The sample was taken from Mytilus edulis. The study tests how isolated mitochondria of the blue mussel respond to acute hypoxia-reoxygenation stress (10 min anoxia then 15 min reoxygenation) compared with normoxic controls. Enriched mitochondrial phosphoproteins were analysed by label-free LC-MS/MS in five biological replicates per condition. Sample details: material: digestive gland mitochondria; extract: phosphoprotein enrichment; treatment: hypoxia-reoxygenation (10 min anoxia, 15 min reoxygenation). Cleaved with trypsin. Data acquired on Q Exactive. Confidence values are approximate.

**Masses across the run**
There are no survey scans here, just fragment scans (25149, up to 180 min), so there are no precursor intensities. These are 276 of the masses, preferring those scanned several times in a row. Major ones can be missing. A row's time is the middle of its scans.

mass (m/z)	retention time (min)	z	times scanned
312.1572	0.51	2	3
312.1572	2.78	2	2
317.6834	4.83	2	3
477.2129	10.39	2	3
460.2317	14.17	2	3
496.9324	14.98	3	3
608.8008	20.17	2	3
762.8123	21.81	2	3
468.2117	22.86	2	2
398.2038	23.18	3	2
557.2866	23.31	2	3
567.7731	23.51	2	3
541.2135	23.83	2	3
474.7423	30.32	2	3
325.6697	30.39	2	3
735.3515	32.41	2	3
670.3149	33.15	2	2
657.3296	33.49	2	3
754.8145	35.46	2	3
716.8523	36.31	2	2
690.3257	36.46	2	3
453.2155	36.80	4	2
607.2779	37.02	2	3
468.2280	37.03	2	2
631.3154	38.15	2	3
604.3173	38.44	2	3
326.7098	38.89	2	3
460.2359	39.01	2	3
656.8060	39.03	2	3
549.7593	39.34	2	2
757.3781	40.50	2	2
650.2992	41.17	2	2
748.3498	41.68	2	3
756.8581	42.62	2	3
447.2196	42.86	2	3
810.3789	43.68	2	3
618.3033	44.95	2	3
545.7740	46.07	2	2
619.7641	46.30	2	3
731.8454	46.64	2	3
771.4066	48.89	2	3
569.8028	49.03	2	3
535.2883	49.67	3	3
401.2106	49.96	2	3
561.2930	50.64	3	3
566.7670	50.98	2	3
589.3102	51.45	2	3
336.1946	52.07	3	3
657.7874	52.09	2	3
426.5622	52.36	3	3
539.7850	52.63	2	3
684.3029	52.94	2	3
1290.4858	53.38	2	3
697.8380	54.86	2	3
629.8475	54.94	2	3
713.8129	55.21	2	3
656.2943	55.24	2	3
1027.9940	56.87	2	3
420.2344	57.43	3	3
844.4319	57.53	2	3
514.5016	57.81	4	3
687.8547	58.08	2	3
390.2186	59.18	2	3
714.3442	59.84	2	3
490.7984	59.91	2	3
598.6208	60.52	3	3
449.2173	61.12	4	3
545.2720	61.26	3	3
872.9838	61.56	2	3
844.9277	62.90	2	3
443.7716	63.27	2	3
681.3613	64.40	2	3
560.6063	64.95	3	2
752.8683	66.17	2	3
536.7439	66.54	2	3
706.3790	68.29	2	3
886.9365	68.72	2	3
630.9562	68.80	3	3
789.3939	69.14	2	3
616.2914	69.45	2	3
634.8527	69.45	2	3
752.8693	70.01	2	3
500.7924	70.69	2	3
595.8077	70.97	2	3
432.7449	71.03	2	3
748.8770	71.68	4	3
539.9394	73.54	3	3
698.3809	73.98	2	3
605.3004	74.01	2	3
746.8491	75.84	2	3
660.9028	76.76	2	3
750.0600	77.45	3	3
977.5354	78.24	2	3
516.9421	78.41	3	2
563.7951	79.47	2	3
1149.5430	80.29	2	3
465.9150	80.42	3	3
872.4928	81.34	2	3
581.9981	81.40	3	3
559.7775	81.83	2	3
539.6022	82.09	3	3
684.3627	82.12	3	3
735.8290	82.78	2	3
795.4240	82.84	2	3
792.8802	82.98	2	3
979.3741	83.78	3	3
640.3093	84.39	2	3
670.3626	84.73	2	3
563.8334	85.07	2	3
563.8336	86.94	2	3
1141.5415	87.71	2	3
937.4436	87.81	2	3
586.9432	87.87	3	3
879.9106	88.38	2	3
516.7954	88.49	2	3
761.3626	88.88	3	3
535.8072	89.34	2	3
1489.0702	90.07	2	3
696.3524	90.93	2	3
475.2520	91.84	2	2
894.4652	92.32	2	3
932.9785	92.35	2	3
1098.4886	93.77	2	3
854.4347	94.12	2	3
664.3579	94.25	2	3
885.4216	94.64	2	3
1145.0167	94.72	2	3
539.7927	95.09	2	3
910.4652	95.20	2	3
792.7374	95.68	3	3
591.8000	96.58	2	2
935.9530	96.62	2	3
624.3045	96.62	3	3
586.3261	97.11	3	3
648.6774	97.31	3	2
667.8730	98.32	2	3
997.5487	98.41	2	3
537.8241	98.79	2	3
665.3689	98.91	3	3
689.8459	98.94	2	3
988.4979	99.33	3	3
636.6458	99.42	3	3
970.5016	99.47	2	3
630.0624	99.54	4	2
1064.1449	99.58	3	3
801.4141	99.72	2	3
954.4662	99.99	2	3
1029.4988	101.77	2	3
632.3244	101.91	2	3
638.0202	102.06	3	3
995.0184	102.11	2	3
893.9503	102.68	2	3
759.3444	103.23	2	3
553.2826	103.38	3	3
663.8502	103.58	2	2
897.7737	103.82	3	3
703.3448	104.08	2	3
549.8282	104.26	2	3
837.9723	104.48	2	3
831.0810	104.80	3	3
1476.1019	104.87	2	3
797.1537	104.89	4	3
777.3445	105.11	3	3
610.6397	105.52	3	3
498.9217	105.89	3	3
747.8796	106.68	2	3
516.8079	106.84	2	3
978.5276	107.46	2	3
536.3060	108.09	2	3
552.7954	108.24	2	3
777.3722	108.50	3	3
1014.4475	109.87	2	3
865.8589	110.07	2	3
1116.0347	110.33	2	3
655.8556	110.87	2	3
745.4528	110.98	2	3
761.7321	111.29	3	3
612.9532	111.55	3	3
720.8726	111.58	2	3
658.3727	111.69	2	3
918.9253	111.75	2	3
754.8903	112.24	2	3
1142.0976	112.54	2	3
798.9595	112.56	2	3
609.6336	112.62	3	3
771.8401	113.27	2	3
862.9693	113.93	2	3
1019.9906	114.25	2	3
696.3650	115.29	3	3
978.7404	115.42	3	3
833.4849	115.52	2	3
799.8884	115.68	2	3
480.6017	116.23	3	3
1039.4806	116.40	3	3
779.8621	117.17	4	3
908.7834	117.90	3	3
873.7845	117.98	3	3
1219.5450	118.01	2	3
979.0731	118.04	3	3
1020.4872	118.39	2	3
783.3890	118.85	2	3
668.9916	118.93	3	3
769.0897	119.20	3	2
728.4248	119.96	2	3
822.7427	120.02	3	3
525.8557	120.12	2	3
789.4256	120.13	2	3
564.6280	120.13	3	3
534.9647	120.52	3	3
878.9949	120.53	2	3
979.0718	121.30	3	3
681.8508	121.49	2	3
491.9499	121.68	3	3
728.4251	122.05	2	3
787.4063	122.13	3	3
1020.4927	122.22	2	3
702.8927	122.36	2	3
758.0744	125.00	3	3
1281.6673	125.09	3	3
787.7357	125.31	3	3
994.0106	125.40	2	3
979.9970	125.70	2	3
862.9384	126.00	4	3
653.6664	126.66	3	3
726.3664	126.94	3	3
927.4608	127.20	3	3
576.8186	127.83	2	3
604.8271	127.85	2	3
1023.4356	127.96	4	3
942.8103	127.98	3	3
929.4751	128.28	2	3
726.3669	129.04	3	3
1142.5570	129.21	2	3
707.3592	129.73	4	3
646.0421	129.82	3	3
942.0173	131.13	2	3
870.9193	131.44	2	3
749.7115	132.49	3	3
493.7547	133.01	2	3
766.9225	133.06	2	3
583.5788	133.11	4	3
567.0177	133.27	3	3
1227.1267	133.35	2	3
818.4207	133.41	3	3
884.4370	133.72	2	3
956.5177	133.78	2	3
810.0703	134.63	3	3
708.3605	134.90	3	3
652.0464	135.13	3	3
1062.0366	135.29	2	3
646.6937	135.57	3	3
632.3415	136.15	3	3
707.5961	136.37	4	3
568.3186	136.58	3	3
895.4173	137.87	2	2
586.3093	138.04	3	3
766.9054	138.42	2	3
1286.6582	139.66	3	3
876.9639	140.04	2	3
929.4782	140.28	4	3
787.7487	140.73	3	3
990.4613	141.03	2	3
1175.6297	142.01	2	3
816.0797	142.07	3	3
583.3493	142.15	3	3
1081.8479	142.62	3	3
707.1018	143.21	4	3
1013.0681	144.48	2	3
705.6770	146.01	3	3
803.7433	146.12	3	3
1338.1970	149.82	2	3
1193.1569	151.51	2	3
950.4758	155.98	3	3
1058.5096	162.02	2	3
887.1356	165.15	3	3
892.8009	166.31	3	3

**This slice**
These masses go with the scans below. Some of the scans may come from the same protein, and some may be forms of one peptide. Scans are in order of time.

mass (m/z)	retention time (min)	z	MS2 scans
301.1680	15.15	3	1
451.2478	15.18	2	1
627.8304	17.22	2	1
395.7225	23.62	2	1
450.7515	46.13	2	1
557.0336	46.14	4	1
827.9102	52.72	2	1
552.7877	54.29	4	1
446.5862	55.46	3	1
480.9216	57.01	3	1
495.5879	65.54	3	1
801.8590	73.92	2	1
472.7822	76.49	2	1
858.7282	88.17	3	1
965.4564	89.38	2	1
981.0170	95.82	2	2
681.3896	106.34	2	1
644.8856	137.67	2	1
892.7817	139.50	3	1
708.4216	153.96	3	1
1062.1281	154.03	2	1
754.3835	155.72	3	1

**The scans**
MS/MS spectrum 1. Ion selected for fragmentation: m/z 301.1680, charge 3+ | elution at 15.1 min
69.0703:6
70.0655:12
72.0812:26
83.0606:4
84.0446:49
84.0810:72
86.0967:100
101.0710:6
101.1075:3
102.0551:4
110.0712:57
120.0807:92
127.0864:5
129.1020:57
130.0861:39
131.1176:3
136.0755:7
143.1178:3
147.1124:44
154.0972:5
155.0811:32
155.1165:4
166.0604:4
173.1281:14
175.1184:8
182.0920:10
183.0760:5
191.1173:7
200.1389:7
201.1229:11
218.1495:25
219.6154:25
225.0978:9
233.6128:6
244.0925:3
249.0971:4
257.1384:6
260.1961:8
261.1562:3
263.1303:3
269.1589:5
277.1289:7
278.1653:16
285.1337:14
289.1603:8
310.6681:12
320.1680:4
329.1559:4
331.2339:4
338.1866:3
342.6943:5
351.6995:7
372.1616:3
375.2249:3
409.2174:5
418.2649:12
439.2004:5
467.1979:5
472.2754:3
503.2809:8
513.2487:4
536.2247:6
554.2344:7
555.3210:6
What each peak is: {"imm Q-NH3": 84.0446, "imm K-NH3": 84.0810, "imm L/I": 86.0967, "a1": 101.0710, "imm K": 101.1075, "imm H": 110.0712, "imm F": 120.0807, "y1-H2O": 129.1020, "y1-NH3": 130.0861, "y1": 147.1124, "b2-H2O": 182.0920, "b2-NH3": 183.0760, "y2-H2O": 200.1389, "y2-NH3": 201.1229, "y2": 218.1495, "int HS": 225.0978, "b4-H2O(2+)": 233.6128, "int FH-CO": 257.1384, "y5-H2O(2+)": 269.1589, "b5-H2O(2+)": 277.1289, "y5(2+)": 278.1653, "int FH": 285.1337, "b3-H2O": 329.1559, "y3": 331.2339, "y6-H2O(2+)": 342.6943, "y6(2+)": 351.6995, "int HSIA": 409.2174, "y4": 418.2649, "b4-NH3": 467.1979, "b5-NH3": 554.2344, "y5": 555.3210}
Rank 1: QAFHSIAK, 99%

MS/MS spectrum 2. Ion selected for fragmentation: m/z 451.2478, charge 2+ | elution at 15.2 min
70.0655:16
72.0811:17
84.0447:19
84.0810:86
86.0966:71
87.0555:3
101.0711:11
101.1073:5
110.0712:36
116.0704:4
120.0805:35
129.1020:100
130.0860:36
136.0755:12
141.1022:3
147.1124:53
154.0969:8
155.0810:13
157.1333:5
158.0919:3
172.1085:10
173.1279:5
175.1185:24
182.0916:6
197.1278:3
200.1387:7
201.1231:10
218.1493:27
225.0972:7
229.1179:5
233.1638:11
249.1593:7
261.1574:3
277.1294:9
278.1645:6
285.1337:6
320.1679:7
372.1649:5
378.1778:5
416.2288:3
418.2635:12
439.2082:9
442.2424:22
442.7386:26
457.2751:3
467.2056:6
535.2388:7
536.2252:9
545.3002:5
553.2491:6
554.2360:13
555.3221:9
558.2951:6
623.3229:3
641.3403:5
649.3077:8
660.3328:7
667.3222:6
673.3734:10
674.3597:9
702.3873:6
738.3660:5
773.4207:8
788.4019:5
Same neutral mass as scan 1, in a different charge state and at about the same time. The peaks in common include scan 1's y1, y2, y4, y5 and y5(2+).
What each peak is: {"imm Q-NH3": 84.0447, "imm K-NH3": 84.0810, "imm L/I": 86.0966, "a1": 101.0711, "imm K": 101.1073, "imm H": 110.0712, "imm F": 120.0805, "y1-H2O": 129.1020, "y1-NH3": 130.0860, "y1": 147.1124, "a2": 172.1085, "b2-H2O": 182.0916, "y2-H2O": 200.1387, "y2-NH3": 201.1231, "y2": 218.1493, "int HS": 225.0972, "b5-H2O(2+)": 277.1294, "y5(2+)": 278.1645, "int FH": 285.1337, "int FHS": 372.1649, "y4": 418.2635, "parent-H2O(2+)": 442.2424, "parent-NH3(2+)": 442.7386, "b4-NH3": 467.2056, "b5-H2O": 553.2491, "b5-NH3": 554.2360, "y5": 555.3221, "b6-NH3": 667.3222, "y6": 702.3873, "b7-NH3": 738.3660, "y7": 773.4207}
Rank 1: QAFHSIAK, 99%

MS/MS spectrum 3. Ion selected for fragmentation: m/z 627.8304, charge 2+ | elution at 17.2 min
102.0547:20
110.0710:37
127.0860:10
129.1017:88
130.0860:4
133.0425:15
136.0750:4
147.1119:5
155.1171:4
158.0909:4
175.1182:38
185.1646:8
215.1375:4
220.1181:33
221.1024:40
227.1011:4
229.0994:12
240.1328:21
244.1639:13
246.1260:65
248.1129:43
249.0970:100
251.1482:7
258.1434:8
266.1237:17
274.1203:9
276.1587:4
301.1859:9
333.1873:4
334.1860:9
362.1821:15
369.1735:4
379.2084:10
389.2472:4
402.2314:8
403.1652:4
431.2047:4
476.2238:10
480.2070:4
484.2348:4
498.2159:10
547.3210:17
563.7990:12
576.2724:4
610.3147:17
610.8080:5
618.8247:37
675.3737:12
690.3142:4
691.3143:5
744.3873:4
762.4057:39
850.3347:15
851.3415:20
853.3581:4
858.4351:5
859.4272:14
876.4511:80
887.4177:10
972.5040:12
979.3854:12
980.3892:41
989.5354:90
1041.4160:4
What each peak is: {"imm H": 110.0710, "y1-NH3": 158.0909, "y1": 175.1182, "int LT": 215.1375, "b2-H2O": 248.1129, "b2-NH3": 249.0970, "int HL": 251.1482, "b2": 266.1237, "b3-NH3": 362.1821, "b3": 379.2084, "y3": 389.2472, "b4-NH3": 476.2238, "y5": 547.3210, "y10(2+)": 563.7990, "parent-H2O(2+)": 618.8247, "y6": 675.3737, "b6-NH3": 691.3143, "y7-H2O": 744.3873, "y7": 762.4057, "y8-H2O": 858.4351, "y8-NH3": 859.4272, "y8": 876.4511, "y9-NH3": 972.5040, "y9": 989.5354}
Rank 1: QHLNSQSALTR, 99%

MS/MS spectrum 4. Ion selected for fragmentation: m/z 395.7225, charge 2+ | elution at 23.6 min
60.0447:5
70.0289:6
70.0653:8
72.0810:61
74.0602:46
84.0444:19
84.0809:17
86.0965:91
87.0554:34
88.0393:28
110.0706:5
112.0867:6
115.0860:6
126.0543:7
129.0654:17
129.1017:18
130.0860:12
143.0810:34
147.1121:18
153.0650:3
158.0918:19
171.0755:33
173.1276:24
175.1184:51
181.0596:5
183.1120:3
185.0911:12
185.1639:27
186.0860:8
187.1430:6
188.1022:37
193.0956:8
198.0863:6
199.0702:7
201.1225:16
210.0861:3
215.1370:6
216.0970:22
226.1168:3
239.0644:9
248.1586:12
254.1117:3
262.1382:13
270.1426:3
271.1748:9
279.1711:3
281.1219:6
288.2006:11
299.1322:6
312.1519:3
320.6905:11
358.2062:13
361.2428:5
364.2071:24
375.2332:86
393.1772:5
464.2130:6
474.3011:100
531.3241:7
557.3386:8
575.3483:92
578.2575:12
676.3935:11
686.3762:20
What each peak is: {"imm S": 60.0447, "imm V": 72.0810, "imm T": 74.0602, "imm L/I": 86.0965, "a1": 87.0554, "imm R-NH3": 112.0867, "y1-NH3": 158.0918, "int TV-CO": 173.1276, "y1": 175.1184, "int TV-H2O": 183.1120, "a2": 188.1022, "b2-H2O": 198.0863, "b2-NH3": 199.0702, "int TV": 201.1225, "b2": 216.0970, "y2-NH3": 271.1748, "y5-H2O(2+)": 279.1711, "y2": 288.2006, "b3-H2O": 299.1322, "y3-NH3": 358.2062, "y3": 375.2332, "y4": 474.3011, "y5-H2O": 557.3386, "y5": 575.3483, "y6": 676.3935}
Rank 1: NTTVSLR, 99%

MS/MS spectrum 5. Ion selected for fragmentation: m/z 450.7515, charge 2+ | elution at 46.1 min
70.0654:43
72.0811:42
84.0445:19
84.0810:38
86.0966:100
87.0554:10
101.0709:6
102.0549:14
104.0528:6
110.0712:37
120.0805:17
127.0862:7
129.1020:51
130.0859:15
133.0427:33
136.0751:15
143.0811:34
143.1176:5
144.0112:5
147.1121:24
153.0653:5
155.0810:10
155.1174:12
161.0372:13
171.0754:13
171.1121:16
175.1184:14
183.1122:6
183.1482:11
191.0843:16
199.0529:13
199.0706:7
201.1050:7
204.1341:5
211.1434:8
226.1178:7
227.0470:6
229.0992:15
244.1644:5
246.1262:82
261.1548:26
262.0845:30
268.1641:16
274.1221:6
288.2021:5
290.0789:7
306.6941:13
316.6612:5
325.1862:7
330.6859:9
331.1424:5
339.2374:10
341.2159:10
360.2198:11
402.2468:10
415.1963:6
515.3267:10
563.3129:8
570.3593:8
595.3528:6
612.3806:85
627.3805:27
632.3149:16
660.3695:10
What each peak is: {"imm P": 70.0654, "imm V": 72.0811, "imm K-NH3": 84.0810, "imm L/I": 86.0966, "imm N": 87.0554, "y1-H2O": 129.1020, "y1-NH3": 130.0859, "a1": 133.0427, "y1": 147.1121, "a2": 246.1262, "y2": 261.1548, "int LGP": 268.1641, "b2": 274.1221, "b3": 331.1424, "y3": 360.2198, "y5": 570.3593, "y6": 627.3805}
Rank 1: C(+57.02)LGPLVNK, 99%

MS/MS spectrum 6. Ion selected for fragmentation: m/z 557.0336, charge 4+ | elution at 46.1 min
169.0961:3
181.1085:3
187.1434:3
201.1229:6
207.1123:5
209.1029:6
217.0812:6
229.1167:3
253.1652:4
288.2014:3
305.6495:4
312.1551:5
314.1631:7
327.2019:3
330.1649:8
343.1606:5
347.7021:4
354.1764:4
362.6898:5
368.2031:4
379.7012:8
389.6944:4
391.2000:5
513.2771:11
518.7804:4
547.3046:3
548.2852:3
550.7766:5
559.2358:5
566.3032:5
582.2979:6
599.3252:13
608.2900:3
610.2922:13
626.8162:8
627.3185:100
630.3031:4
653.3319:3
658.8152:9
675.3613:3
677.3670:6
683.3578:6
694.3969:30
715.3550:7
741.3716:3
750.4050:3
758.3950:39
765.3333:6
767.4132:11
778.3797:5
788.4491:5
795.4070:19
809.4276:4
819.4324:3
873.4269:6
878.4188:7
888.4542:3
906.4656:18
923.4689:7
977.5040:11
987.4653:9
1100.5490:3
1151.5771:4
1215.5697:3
What each peak is: {"int PA": 169.0961, "int DL-CO": 201.1229, "int TD": 217.0812, "int DL": 229.1167, "b2-NH3": 253.1652, "b5-NH3(2+)": 305.6495, "int ITD-H2O": 312.1551, "b5(2+)": 314.1631, "y3-CH4SO": 327.2019, "int ITD": 330.1649, "int DLN": 343.1606, "y6-CH4SO(2+)": 347.7021, "b6-NH3(2+)": 354.1764, "b6(2+)": 362.6898, "int PNR": 368.2031, "y6(2+)": 379.7012, "b7-NH3(2+)": 389.6944, "y3": 391.2000, "b4": 513.2771, "y9-CH4SO(2+)": 518.7804, "y4": 547.3046, "y9(2+)": 550.7766, "a5": 599.3252, "y10(2+)": 608.2900, "b5-NH3": 610.2922, "y11-CH4SO(2+)": 626.8162, "b5": 627.3185, "y11(2+)": 658.8152, "y12-CH4SO(2+)": 683.3578, "y6-CH4SO": 694.3969, "y12(2+)": 715.3550, "y6-NH3": 741.3716, "y6": 758.3950, "a7": 767.4132, "b7-NH3": 778.3797, "b7": 795.4070, "y7-CH4SO": 809.4276, "y7": 873.4269, "y8-CH4SO": 923.4689, "y8": 987.4653, "y9": 1100.5490, "y10-CH4SO": 1151.5771, "y10": 1215.5697}
Rank 1: LRENNPAITDLNDPNRPM(+15.99)K picked at isotope +1, 98%

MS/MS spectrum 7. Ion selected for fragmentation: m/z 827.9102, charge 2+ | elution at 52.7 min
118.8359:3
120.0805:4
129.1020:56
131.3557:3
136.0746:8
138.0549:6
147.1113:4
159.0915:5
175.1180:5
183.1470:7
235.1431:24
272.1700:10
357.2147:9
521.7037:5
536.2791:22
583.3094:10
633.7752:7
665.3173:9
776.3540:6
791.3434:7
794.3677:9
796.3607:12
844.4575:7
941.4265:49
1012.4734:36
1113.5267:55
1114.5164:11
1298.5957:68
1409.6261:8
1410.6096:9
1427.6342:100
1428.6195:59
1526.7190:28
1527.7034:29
What each peak is: {"imm F": 120.0805, "imm Y": 136.0746, "y1": 175.1180, "y2": 272.1700, "b3": 357.2147, "y4": 536.2791, "y5": 665.3173, "y6-H2O": 776.3540, "y6": 794.3677, "y7": 941.4265, "y8": 1012.4734, "y9": 1113.5267, "y11": 1298.5957, "y12-H2O": 1409.6261, "y12-NH3": 1410.6096, "y12": 1427.6342, "y13": 1526.7190}
Rank 1: KVEGQTAFEETYPR, 99%

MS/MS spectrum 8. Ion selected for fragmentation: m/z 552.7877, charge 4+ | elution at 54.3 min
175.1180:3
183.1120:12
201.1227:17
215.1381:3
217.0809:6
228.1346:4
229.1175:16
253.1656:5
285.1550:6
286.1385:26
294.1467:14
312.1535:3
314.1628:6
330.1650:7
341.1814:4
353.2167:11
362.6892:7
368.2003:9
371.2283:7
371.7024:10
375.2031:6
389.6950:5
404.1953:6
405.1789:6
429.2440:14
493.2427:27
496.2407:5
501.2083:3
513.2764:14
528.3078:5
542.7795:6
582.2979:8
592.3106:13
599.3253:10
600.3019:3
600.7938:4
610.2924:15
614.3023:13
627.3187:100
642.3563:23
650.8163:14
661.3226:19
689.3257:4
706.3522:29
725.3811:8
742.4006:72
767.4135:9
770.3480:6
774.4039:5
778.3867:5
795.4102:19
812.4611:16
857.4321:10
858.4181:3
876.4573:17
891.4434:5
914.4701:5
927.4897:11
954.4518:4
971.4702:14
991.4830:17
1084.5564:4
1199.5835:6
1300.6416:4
What each peak is: {"int IT": 215.1381, "int TD": 217.0809, "int LN": 228.1346, "b2-NH3": 253.1656, "int ITD-H2O": 312.1535, "b5(2+)": 314.1628, "int ITD": 330.1650, "b6(2+)": 362.6892, "int PNR": 368.2003, "y6(2+)": 371.7024, "y3": 375.2031, "b7-NH3(2+)": 389.6950, "b4": 513.2764, "y9(2+)": 542.7795, "a5": 599.3253, "y10(2+)": 600.3019, "b5-NH3": 610.2924, "b5": 627.3187, "y11(2+)": 650.8163, "b6-H2O": 706.3522, "y6-NH3": 725.3811, "y6": 742.4006, "a7": 767.4135, "b7-NH3": 778.3867, "b7": 795.4102, "y7": 857.4321, "y8-NH3": 954.4518, "y8": 971.4702, "y9": 1084.5564, "y10": 1199.5835, "y11": 1300.6416}
Rank 1: LRENNPAITDLNDPNRPMK, 99%
Probable second peptide in the scan: LDGLNVAQM(+15.99)K/2 at m/z 552.79, with b2 229.1175, b3 286.1385, y2 294.1467, y4 493.2427, y5 592.3106, y8 876.4573, y9 991.4830

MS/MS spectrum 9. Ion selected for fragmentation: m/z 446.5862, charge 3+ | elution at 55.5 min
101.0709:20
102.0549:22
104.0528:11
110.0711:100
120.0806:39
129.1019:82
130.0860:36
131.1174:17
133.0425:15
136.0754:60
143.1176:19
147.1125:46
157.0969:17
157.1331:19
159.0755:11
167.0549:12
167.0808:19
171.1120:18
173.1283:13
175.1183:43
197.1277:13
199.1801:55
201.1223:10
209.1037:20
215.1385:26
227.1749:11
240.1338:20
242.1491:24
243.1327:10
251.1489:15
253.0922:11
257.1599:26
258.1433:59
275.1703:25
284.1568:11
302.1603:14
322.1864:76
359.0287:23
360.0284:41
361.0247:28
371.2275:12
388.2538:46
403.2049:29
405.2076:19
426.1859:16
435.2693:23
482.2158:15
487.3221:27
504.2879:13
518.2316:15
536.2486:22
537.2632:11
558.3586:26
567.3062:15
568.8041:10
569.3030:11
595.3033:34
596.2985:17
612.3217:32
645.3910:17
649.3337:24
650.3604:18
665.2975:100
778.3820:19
What each peak is: {"imm Q": 101.0709, "imm H": 110.0711, "y1-H2O": 129.1019, "y1-NH3": 130.0860, "imm C(cam)": 133.0425, "y1": 147.1125, "a2": 157.1331, "y2-H2O": 257.1599, "y2-NH3": 258.1433, "y2": 275.1703, "b3": 322.1864, "y3-NH3": 371.2275, "y3": 388.2538, "b4": 435.2693, "int AHLC(+57.02)": 482.2158, "y4": 487.3221, "y5": 558.3586, "a5": 567.3062, "b5": 595.3033, "y6": 645.3910}
Rank 1: LAHLC(+57.02)PSAVLQK picked at isotope +1, 99%

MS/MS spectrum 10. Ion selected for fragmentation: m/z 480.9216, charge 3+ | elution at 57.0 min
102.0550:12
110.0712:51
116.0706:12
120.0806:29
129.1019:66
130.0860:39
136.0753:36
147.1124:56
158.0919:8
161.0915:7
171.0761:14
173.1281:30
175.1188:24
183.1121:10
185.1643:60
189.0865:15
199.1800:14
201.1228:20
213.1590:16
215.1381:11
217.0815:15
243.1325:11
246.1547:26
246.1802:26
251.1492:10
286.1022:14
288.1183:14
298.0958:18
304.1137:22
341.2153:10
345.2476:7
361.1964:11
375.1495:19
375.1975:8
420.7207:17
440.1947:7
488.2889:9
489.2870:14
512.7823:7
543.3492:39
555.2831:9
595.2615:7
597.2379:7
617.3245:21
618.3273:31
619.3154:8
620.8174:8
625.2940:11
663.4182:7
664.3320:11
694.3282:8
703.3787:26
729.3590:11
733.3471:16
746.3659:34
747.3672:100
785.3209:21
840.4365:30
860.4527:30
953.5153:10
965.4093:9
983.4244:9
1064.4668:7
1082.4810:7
What each peak is: {"imm H": 110.0712, "y1-H2O": 129.1019, "y1-NH3": 130.0860, "y1": 147.1124, "y3(2+)": 173.1281, "b2-H2O": 183.1121, "b2": 201.1228, "y4-NH3(2+)": 215.1381, "y2": 246.1802, "int STD-H2O": 286.1022, "int TDA": 288.1183, "int STD": 304.1137, "y3": 345.2476, "int STDA": 375.1495, "y7(2+)": 420.7207, "y9(2+)": 512.7823, "y5": 543.3492, "y11(2+)": 620.8174, "y12(2+)": 664.3320, "y6": 703.3787, "y7": 840.4365, "y8": 953.5153}
Rank 1: ISTDALHC(+57.02)PTVVK, 99%

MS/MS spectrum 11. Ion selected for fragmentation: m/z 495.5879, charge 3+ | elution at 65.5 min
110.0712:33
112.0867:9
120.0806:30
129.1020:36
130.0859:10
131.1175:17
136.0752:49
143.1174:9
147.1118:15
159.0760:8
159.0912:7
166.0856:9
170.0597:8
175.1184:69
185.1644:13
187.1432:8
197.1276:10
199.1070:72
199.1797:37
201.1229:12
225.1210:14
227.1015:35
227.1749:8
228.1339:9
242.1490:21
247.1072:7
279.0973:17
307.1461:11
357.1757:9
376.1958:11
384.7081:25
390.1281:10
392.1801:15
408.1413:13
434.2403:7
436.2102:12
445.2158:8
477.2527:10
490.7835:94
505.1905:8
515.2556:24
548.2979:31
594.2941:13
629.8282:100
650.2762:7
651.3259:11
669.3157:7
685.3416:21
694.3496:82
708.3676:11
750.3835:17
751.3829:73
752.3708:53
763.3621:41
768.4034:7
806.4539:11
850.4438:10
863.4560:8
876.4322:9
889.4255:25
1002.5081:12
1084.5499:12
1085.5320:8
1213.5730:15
What each peak is: {"imm R-NH3": 112.0867, "imm Y": 136.0752, "y1": 175.1184, "int VP": 197.1276, "a2": 199.1070, "b2": 227.1015, "int YD": 279.0973, "y6-NH3(2+)": 376.1958, "y6(2+)": 384.7081, "int EYD-H2O": 390.1281, "int YDL": 392.1801, "int EYD": 408.1413, "y7(2+)": 434.2403, "y8(2+)": 490.7835, "b4": 505.1905, "y4": 515.2556, "y9(2+)": 548.2979, "int PRPQD": 594.2941, "y10(2+)": 629.8282, "y11-H2O(2+)": 685.3416, "y11(2+)": 694.3496, "y6-NH3": 751.3829, "y6": 768.4034, "y7-NH3": 850.4438}
Rank 1: PEYDLVPRPQDR, 99%

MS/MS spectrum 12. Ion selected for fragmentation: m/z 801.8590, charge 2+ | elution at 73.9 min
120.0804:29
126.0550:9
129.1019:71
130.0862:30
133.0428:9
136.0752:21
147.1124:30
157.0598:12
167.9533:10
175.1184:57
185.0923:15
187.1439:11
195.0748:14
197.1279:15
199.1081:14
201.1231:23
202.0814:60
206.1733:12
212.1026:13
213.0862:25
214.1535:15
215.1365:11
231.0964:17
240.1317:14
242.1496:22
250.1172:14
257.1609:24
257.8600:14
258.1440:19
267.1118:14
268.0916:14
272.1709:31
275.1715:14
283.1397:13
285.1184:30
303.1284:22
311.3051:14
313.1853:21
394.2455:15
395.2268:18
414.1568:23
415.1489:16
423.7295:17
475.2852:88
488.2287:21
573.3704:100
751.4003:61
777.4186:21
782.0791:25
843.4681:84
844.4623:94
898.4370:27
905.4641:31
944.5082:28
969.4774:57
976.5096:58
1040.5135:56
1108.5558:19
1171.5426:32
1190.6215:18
What each peak is: {"imm F": 120.0804, "y1-H2O": 129.1019, "y1-NH3": 130.0862, "y1": 147.1124, "b2": 202.0814, "y2-H2O": 257.1609, "y2-NH3": 258.1440, "y2": 275.1715, "b3-H2O": 285.1184, "b3": 303.1284, "b4-H2O": 414.1568, "b4-NH3": 415.1489, "y4": 475.2852, "y6": 751.4003, "y7": 898.4370, "y8": 969.4774, "y9-CH4SO": 976.5096, "y9": 1040.5135, "y10": 1171.5426}
Rank 1: SNTEMAAM(+15.99)FESIQK, 99%

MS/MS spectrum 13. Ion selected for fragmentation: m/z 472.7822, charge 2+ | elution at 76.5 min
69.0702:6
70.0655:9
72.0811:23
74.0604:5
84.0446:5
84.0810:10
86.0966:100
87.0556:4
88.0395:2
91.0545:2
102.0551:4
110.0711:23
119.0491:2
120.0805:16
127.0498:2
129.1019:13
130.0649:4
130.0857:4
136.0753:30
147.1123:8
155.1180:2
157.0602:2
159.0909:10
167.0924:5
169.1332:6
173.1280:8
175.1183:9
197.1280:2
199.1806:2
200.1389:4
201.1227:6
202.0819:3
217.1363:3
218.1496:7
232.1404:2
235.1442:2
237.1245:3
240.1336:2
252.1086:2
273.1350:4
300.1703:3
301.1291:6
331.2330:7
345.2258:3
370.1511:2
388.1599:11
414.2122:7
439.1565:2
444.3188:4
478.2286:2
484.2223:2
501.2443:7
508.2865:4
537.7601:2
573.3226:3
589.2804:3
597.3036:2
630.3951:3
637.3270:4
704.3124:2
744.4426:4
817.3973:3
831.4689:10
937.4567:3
What each peak is: {"imm K-NH3": 84.0810, "imm L/I": 86.0966, "imm N": 87.0556, "y1-H2O": 129.1019, "y1-NH3": 130.0857, "y1": 147.1123, "imm W": 159.0909, "a2": 173.1280, "y2-H2O": 200.1389, "b2": 201.1227, "int SN": 202.0819, "y2": 218.1496, "int NW-CO": 273.1350, "int WL": 300.1703, "int NW": 301.1291, "y3": 331.2330, "int SNW-H2O": 370.1511, "int SNW": 388.1599, "int NWL": 414.2122, "y4": 444.3188, "b4-NH3": 484.2223, "b4": 501.2443, "b5-NH3": 597.3036, "y5": 630.3951, "y6": 744.4426, "y7": 831.4689}
Rank 1: ISNWLIAK, 99%

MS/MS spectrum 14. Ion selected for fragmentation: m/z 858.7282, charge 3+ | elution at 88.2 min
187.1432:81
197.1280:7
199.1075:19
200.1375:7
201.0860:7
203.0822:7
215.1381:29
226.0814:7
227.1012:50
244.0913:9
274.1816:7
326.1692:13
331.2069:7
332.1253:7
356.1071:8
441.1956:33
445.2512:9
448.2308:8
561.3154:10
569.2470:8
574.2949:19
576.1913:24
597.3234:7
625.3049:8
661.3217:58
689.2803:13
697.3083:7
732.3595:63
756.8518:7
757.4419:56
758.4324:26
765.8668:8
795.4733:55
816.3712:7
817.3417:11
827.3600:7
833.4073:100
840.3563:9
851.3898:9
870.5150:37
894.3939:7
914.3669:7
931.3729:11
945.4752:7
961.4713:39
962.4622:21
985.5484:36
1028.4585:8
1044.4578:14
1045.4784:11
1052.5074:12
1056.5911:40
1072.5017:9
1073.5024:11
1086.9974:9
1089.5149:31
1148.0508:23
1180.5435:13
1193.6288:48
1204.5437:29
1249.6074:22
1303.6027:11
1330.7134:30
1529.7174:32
What each peak is: {"b2": 203.0822, "y2": 274.1816, "int PEV": 326.1692, "y3": 331.2069, "b3": 332.1253, "int PEVD": 441.1956, "y4": 445.2512, "y5": 574.2949, "b5": 576.1913, "y6": 661.3217, "b6": 689.2803, "int PEVDQQ": 697.3083, "y7": 732.3595, "y14-NH3(2+)": 756.8518, "y8-NH3": 816.3712, "b7": 817.3417, "y8": 833.4073, "b8-NH3": 914.3669, "b8": 931.3729, "y9": 961.4713, "b9": 1044.4578, "y10-NH3": 1072.5017, "y10-NH3 isotope": 1073.5024, "y10": 1089.5149, "y11": 1204.5437, "y12": 1303.6027, "y14": 1529.7174}
Rank 1: MAEEDIQNLPEVDQQTASENGVR picked at isotope +1, 99%

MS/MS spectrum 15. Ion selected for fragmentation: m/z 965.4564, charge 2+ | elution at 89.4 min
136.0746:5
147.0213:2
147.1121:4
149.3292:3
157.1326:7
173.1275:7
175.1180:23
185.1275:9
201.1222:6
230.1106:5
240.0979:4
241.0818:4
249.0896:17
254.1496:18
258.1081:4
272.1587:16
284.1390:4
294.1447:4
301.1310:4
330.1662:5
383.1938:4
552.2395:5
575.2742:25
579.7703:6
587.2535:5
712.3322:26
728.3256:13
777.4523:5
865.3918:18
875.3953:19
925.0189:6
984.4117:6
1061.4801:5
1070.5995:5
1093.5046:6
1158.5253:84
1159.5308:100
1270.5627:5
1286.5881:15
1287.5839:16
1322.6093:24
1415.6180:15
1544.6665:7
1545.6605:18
What each peak is: {"imm Y": 136.0746, "a2": 157.1326, "int LS-CO": 173.1275, "y1": 175.1180, "b2": 185.1275, "int LS": 201.1222, "int EQ-CO": 230.1106, "int EQ-H2O": 240.0979, "b3-H2O": 254.1496, "int EQ": 258.1081, "b3": 272.1587, "int PW": 284.1390, "int SLE": 330.1662, "y5": 575.2742, "y9(2+)": 579.7703, "y6": 712.3322, "y7": 875.3953, "y8": 1061.4801, "y9": 1158.5253, "y9 isotope": 1159.5308, "y10": 1286.5881, "y10 isotope": 1287.5839, "y11": 1415.6180, "y12": 1544.6665, "y12 isotope": 1545.6605}
Rank 1: ALSLEEQPWYHGEVDR picked at isotope +1, 99%

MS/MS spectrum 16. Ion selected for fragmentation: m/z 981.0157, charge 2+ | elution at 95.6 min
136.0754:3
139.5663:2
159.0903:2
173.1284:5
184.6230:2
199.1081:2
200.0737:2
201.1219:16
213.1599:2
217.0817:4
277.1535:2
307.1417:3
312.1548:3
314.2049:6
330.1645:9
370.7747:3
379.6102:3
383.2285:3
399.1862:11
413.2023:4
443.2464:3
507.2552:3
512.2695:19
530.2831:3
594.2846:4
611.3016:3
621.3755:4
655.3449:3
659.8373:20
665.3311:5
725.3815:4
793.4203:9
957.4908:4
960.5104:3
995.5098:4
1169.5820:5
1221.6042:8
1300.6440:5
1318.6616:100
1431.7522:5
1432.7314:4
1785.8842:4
What each peak is: {"a2": 173.1284, "b2": 201.1219, "int VI": 213.1599, "int SE": 217.0817, "y2": 307.1417, "int ISE-H2O": 312.1548, "b3": 314.2049, "int ISE": 330.1645, "b4-H2O": 383.2285, "int ISEL": 443.2464, "y4": 507.2552, "b5-H2O": 512.2695, "b5": 530.2831, "y5": 594.2846, "y12(2+)": 611.3016, "y13(2+)": 659.8373, "y6": 665.3311, "y12": 1221.6042, "y13-H2O": 1300.6440, "y13": 1318.6616, "y14": 1431.7522}
Rank 1: TVISELPPSSTALASSIC(+57.02)K, 99%

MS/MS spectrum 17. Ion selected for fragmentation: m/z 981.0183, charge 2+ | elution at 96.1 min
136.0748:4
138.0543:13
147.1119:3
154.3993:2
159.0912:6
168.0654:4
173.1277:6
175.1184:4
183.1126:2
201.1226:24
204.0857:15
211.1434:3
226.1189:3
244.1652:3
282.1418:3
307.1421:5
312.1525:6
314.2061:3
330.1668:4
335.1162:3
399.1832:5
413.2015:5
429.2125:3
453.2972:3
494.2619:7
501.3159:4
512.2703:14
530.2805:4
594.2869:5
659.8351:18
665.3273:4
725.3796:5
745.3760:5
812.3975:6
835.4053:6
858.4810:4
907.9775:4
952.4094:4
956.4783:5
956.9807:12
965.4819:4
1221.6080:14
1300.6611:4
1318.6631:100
The same precursor as scan 16. The peaks in common include that scan's b3, b5, y2, y5, y6, y12, y13 and y13(2+).
What each peak is: {"y1": 147.1119, "a2": 173.1277, "b2-H2O": 183.1126, "b2": 201.1226, "int LP": 211.1434, "int PPS": 282.1418, "y2": 307.1421, "int ISE-H2O": 312.1525, "b3": 314.2061, "int ISE": 330.1668, "b5-H2O": 512.2703, "b5": 530.2805, "y5": 594.2869, "y13(2+)": 659.8351, "y6": 665.3273, "y12": 1221.6080, "y13-H2O": 1300.6611, "y13": 1318.6631}
Rank 1: TVISELPPSSTALASSIC(+57.02)K, 99%

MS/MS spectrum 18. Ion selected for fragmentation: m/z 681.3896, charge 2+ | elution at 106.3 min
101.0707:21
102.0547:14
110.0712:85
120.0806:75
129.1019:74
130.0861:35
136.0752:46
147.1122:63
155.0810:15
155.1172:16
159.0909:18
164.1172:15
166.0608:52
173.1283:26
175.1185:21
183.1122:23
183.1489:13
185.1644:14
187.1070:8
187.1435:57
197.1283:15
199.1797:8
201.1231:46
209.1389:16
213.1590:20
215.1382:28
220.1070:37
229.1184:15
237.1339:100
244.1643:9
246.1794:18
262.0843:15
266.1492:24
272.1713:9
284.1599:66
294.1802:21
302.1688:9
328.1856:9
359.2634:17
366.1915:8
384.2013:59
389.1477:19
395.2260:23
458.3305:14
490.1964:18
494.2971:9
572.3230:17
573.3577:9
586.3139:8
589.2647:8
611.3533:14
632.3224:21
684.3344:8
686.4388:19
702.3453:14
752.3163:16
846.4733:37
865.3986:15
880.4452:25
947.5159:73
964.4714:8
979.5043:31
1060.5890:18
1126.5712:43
What each peak is: {"y1-H2O": 129.1019, "y1-NH3": 130.0861, "y1": 147.1122, "a2": 173.1283, "b2-H2O": 183.1122, "b2": 201.1231, "y2": 246.1794, "b3-H2O": 284.1599, "b3": 302.1688, "int LDV": 328.1856, "y3": 359.2634, "int C(+57.02)LD": 389.1477, "y4": 458.3305, "int TC(+57.02)LD": 490.1964, "y10-H2O(2+)": 572.3230, "y5": 573.3577, "y6": 686.4388, "y7": 846.4733, "y8": 947.5159, "y9": 1060.5890}
Rank 1: LSTLTC(+57.02)LDVLVK, 99%

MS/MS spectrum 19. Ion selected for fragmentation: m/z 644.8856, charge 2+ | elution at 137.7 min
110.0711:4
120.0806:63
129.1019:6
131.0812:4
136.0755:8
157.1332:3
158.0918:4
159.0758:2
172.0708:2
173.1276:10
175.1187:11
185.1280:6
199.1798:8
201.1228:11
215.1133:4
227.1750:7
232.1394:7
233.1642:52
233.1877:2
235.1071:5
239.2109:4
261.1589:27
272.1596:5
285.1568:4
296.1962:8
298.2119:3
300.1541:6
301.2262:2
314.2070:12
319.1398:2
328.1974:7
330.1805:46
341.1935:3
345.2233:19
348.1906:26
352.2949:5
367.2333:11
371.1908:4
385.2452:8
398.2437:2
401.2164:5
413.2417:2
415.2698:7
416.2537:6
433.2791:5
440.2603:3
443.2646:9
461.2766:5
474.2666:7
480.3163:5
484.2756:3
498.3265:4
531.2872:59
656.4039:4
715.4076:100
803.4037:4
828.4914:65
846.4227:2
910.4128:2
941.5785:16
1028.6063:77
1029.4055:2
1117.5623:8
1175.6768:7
What each peak is: {"imm F": 120.0806, "int LA-CO": 157.1332, "y1-NH3": 158.0918, "int SL-CO": 173.1276, "y1": 175.1187, "int LA": 185.1280, "int LL-CO": 199.1798, "int SL": 201.1228, "y2-NH3": 215.1133, "int LL": 227.1750, "y2": 232.1394, "a2": 233.1642, "int FS": 235.1071, "b2": 261.1589, "int SLL-H2O": 296.1962, "int LLA": 298.2119, "int LGE": 300.1541, "int SLL": 314.2070, "y3-NH3": 328.1974, "b3-H2O": 330.1805, "y3": 345.2233, "b3": 348.1906, "int ALGE": 371.1908, "int SLLA": 385.2452, "int LGEI": 413.2417, "a4": 433.2791, "b4-H2O": 443.2646, "b4": 461.2766, "y4": 474.2666, "y5": 531.2872, "y7": 715.4076, "y8": 828.4914, "y9": 941.5785, "y10": 1028.6063, "y11": 1175.6768}
Rank 1: LFSLLALGEIGR, 99%

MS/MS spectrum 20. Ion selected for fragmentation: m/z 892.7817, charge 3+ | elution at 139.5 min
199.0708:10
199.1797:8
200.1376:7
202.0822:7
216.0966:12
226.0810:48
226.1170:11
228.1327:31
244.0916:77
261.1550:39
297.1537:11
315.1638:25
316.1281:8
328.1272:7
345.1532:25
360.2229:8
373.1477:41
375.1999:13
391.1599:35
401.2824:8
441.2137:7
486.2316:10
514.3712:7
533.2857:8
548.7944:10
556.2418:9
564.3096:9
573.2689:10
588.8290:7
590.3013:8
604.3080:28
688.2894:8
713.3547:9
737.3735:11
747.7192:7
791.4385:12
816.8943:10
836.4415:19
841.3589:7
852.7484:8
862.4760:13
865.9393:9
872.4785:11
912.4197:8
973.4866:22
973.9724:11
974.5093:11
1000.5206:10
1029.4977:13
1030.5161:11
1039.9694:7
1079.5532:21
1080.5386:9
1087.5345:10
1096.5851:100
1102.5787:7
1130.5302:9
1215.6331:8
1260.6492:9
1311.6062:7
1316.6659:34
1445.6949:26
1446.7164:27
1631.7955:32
What each peak is: {"int LN-CO": 200.1376, "int NS": 202.0822, "a2": 216.0966, "b2-H2O": 226.0810, "int LN": 228.1327, "b2": 244.0916, "y2": 261.1550, "int INS-H2O": 297.1537, "int INS": 315.1638, "int WE": 316.1281, "y3": 360.2229, "b3-H2O": 373.1477, "int NFL": 375.1999, "b3": 391.1599, "b4-H2O": 486.2316, "y10(2+)": 548.7944, "y5": 564.3096, "int PHANLG": 590.3013, "b6-H2O": 713.3547, "y7": 791.4385, "y8": 862.4760, "y17(2+)": 973.4866, "y10-NH3": 1079.5532, "y10": 1096.5851, "y12": 1316.6659, "y14": 1631.7955}
Rank 1: ENFLNINSLWEGYPHANLGFVNK, 99%

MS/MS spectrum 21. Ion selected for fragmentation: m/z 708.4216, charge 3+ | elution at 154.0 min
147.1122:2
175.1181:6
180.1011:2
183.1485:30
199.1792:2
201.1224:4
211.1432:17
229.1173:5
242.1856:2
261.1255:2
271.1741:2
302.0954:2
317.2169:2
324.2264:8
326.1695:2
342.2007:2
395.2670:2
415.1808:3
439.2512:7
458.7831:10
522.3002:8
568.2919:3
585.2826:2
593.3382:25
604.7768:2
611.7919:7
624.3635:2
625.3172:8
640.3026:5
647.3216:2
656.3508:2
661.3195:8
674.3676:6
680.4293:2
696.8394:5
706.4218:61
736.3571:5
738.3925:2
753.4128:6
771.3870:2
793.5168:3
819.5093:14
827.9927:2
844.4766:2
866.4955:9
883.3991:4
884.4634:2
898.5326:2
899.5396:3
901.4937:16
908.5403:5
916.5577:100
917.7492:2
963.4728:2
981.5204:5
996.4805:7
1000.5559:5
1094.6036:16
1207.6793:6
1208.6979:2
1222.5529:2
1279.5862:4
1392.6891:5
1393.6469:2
What each peak is: {"y1": 175.1181, "int PI-CO": 183.1485, "a2": 201.1224, "int PI": 211.1432, "b2": 229.1173, "int LK": 242.1856, "y2-NH3": 271.1741, "int DEG": 302.0954, "int PIL": 324.2264, "b3": 342.2007, "int LDEG": 415.1808, "int PILD": 439.2512, "y8(2+)": 458.7831, "y4": 522.3002, "int PILDE": 568.2919, "y5": 593.3382, "int PILDEG": 625.3172, "b6": 680.4293, "y6": 706.4218, "b7": 793.5168, "y7": 819.5093, "b8": 908.5403, "y8": 916.5577, "b10": 1094.6036, "b11": 1207.6793}
Rank 1: IDLKPILDEGIPILASFLR, 99%

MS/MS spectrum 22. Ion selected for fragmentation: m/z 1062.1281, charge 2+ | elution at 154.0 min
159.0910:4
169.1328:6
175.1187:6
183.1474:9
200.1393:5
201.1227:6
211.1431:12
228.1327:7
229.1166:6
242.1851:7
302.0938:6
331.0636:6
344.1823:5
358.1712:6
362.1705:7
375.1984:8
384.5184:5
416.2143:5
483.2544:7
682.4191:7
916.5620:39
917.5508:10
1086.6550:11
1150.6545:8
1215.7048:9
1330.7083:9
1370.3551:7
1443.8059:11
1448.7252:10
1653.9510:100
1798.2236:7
The same neutral mass as scan 21, in a different charge state and at about the same time. The peaks in common include that scan's b2, y1 and y8.
What each peak is: {"y1": 175.1187, "int PI-CO": 183.1474, "a2": 201.1227, "int PI": 211.1431, "b2": 229.1166, "int LK": 242.1851, "y8": 916.5620, "y10": 1086.6550, "y11": 1215.7048, "y13": 1443.8059, "y15": 1653.9510}
Rank 1: IDLKPILDEGIPILASFLR, 90%

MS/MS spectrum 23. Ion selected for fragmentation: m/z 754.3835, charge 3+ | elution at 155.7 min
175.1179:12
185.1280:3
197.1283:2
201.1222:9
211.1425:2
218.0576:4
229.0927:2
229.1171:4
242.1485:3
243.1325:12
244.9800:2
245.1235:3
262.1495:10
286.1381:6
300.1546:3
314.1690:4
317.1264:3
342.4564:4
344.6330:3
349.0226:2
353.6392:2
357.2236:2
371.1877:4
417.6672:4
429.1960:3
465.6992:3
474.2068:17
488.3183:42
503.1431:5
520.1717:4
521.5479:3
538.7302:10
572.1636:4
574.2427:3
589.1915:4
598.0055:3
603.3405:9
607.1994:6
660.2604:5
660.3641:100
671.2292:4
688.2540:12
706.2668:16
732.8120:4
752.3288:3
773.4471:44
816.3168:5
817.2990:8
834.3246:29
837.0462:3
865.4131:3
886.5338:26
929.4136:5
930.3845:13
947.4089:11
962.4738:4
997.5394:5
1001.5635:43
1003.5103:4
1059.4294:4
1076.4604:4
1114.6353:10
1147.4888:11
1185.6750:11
What each peak is: {"y1": 175.1179, "int AL": 185.1280, "int LS": 201.1222, "int LD": 229.1171, "int QL": 242.1485, "int LE": 243.1325, "y2-NH3": 245.1235, "y2": 262.1495, "int LGD": 286.1381, "int ALD": 300.1546, "int LEA": 314.1690, "y3-H2O": 357.2236, "int QLE": 371.1877, "int EALD": 429.1960, "y4": 488.3183, "b4-NH3": 503.1431, "b4": 520.1717, "b5-H2O": 589.1915, "y5": 603.3405, "b5": 607.1994, "y6": 660.3641, "b6-H2O": 688.2540, "b6": 706.2668, "y7": 773.4471, "b7-H2O": 816.3168, "b7-NH3": 817.2990, "b7": 834.3246, "y8": 886.5338, "b8-NH3": 930.3845, "b8": 947.4089, "y9": 1001.5635, "b9-NH3": 1059.4294, "b9": 1076.4604, "y10": 1114.6353, "b10": 1147.4888, "y11": 1185.6750}
Rank 1: QEDM(+15.99)SVQLEALDILGDLLSR, 99%

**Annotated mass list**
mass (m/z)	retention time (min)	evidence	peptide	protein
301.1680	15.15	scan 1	QAFHSIAK	CAND1 (A0A8S3TDR3)
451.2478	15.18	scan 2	QAFHSIAK	CAND1 (A0A8S3TDR3)
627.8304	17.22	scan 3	QHLNSQSALTR	CAND1 (A0A8S3TDR3)
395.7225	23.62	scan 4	NTTVSLR	Ribosomal protein L15 (A0A8S3VI04)
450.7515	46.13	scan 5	C(+57.02)LGPLVNK	CAND1 (A0A8S3TDR3)
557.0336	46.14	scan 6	LRENNPAITDLNDPNRPM(+15.99)K picked at isotope +1	Mitochondria-eating protein (A0A8S3SQH1)
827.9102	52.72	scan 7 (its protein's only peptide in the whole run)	KVEGQTAFEETYPR	Protein SSUH2 homolog (A0A8S3QBH7) (rests on one peptide)
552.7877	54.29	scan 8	LRENNPAITDLNDPNRPMK	Mitochondria-eating protein (A0A8S3SQH1)
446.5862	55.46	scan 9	LAHLC(+57.02)PSAVLQK picked at isotope +1	CAND1 (A0A8S3TDR3)
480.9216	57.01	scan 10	ISTDALHC(+57.02)PTVVK	Mitochondria-eating protein (A0A8S3SQH1)
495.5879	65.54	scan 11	PEYDLVPRPQDR	NADH dehydrogenase [ubiquinone] 1 alpha subcomplex subunit 11 (A0A8S3QDK7)
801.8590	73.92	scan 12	SNTEMAAM(+15.99)FESIQK	CAND1 (A0A8S3TDR3)
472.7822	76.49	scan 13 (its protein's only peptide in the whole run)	ISNWLIAK	G-protein coupled receptors family 1 profile domain-containing protein (A0A8S3QZ07) (rests on one peptide)
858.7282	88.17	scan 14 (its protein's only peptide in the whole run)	MAEEDIQNLPEVDQQTASENGVR picked at isotope +1	Translocating chain-associated membrane protein (A0A8S3SD12) (rests on one peptide)
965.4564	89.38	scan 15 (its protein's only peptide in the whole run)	ALSLEEQPWYHGEVDR picked at isotope +1	SH2 domain-containing protein (A0A8S3PZY1) (rests on one peptide)
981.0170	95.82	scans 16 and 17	TVISELPPSSTALASSIC(+57.02)K	CAND1 (A0A8S3TDR3)
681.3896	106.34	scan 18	LSTLTC(+57.02)LDVLVK	CAND1 (A0A8S3TDR3)
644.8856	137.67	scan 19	LFSLLALGEIGR	CAND1 (A0A8S3TDR3)
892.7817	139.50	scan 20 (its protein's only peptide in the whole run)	ENFLNINSLWEGYPHANLGFVNK	Translocating chain-associated membrane protein (A0A8S3SD12) (rests on one peptide)
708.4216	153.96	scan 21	IDLKPILDEGIPILASFLR	CAND1 (A0A8S3TDR3)
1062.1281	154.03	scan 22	IDLKPILDEGIPILASFLR	CAND1 (A0A8S3TDR3)
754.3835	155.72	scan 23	QEDM(+15.99)SVQLEALDILGDLLSR	CAND1 (A0A8S3TDR3)

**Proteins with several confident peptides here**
- Scans 1, 2, 3, 5, 9, 12, 16, 17, 18, 19, 21, 22 and 23: 10 peptides of CAND1 (MEDL_44298, A0A8S3TDR3). These scans cover residues 71-78, 112-130, 143-162, 639-657, 665-676, 797-804, 839-850, 980-990, 1138-1149 and 1212-1225 of its 1240 residues.
- Scans 6, 8 and 10: 2 peptides of Mitochondria-eating protein (MEDL_34499, A0A8S3SQH1). These scans cover residues 189-207 and 306-318 of its 398 residues.
- Scans 14 and 20: 2 peptides of Translocating chain-associated membrane protein (MEDL_31102, A0A8S3SD12). These scans cover residues 144-166 and 345-367 of its 376 residues.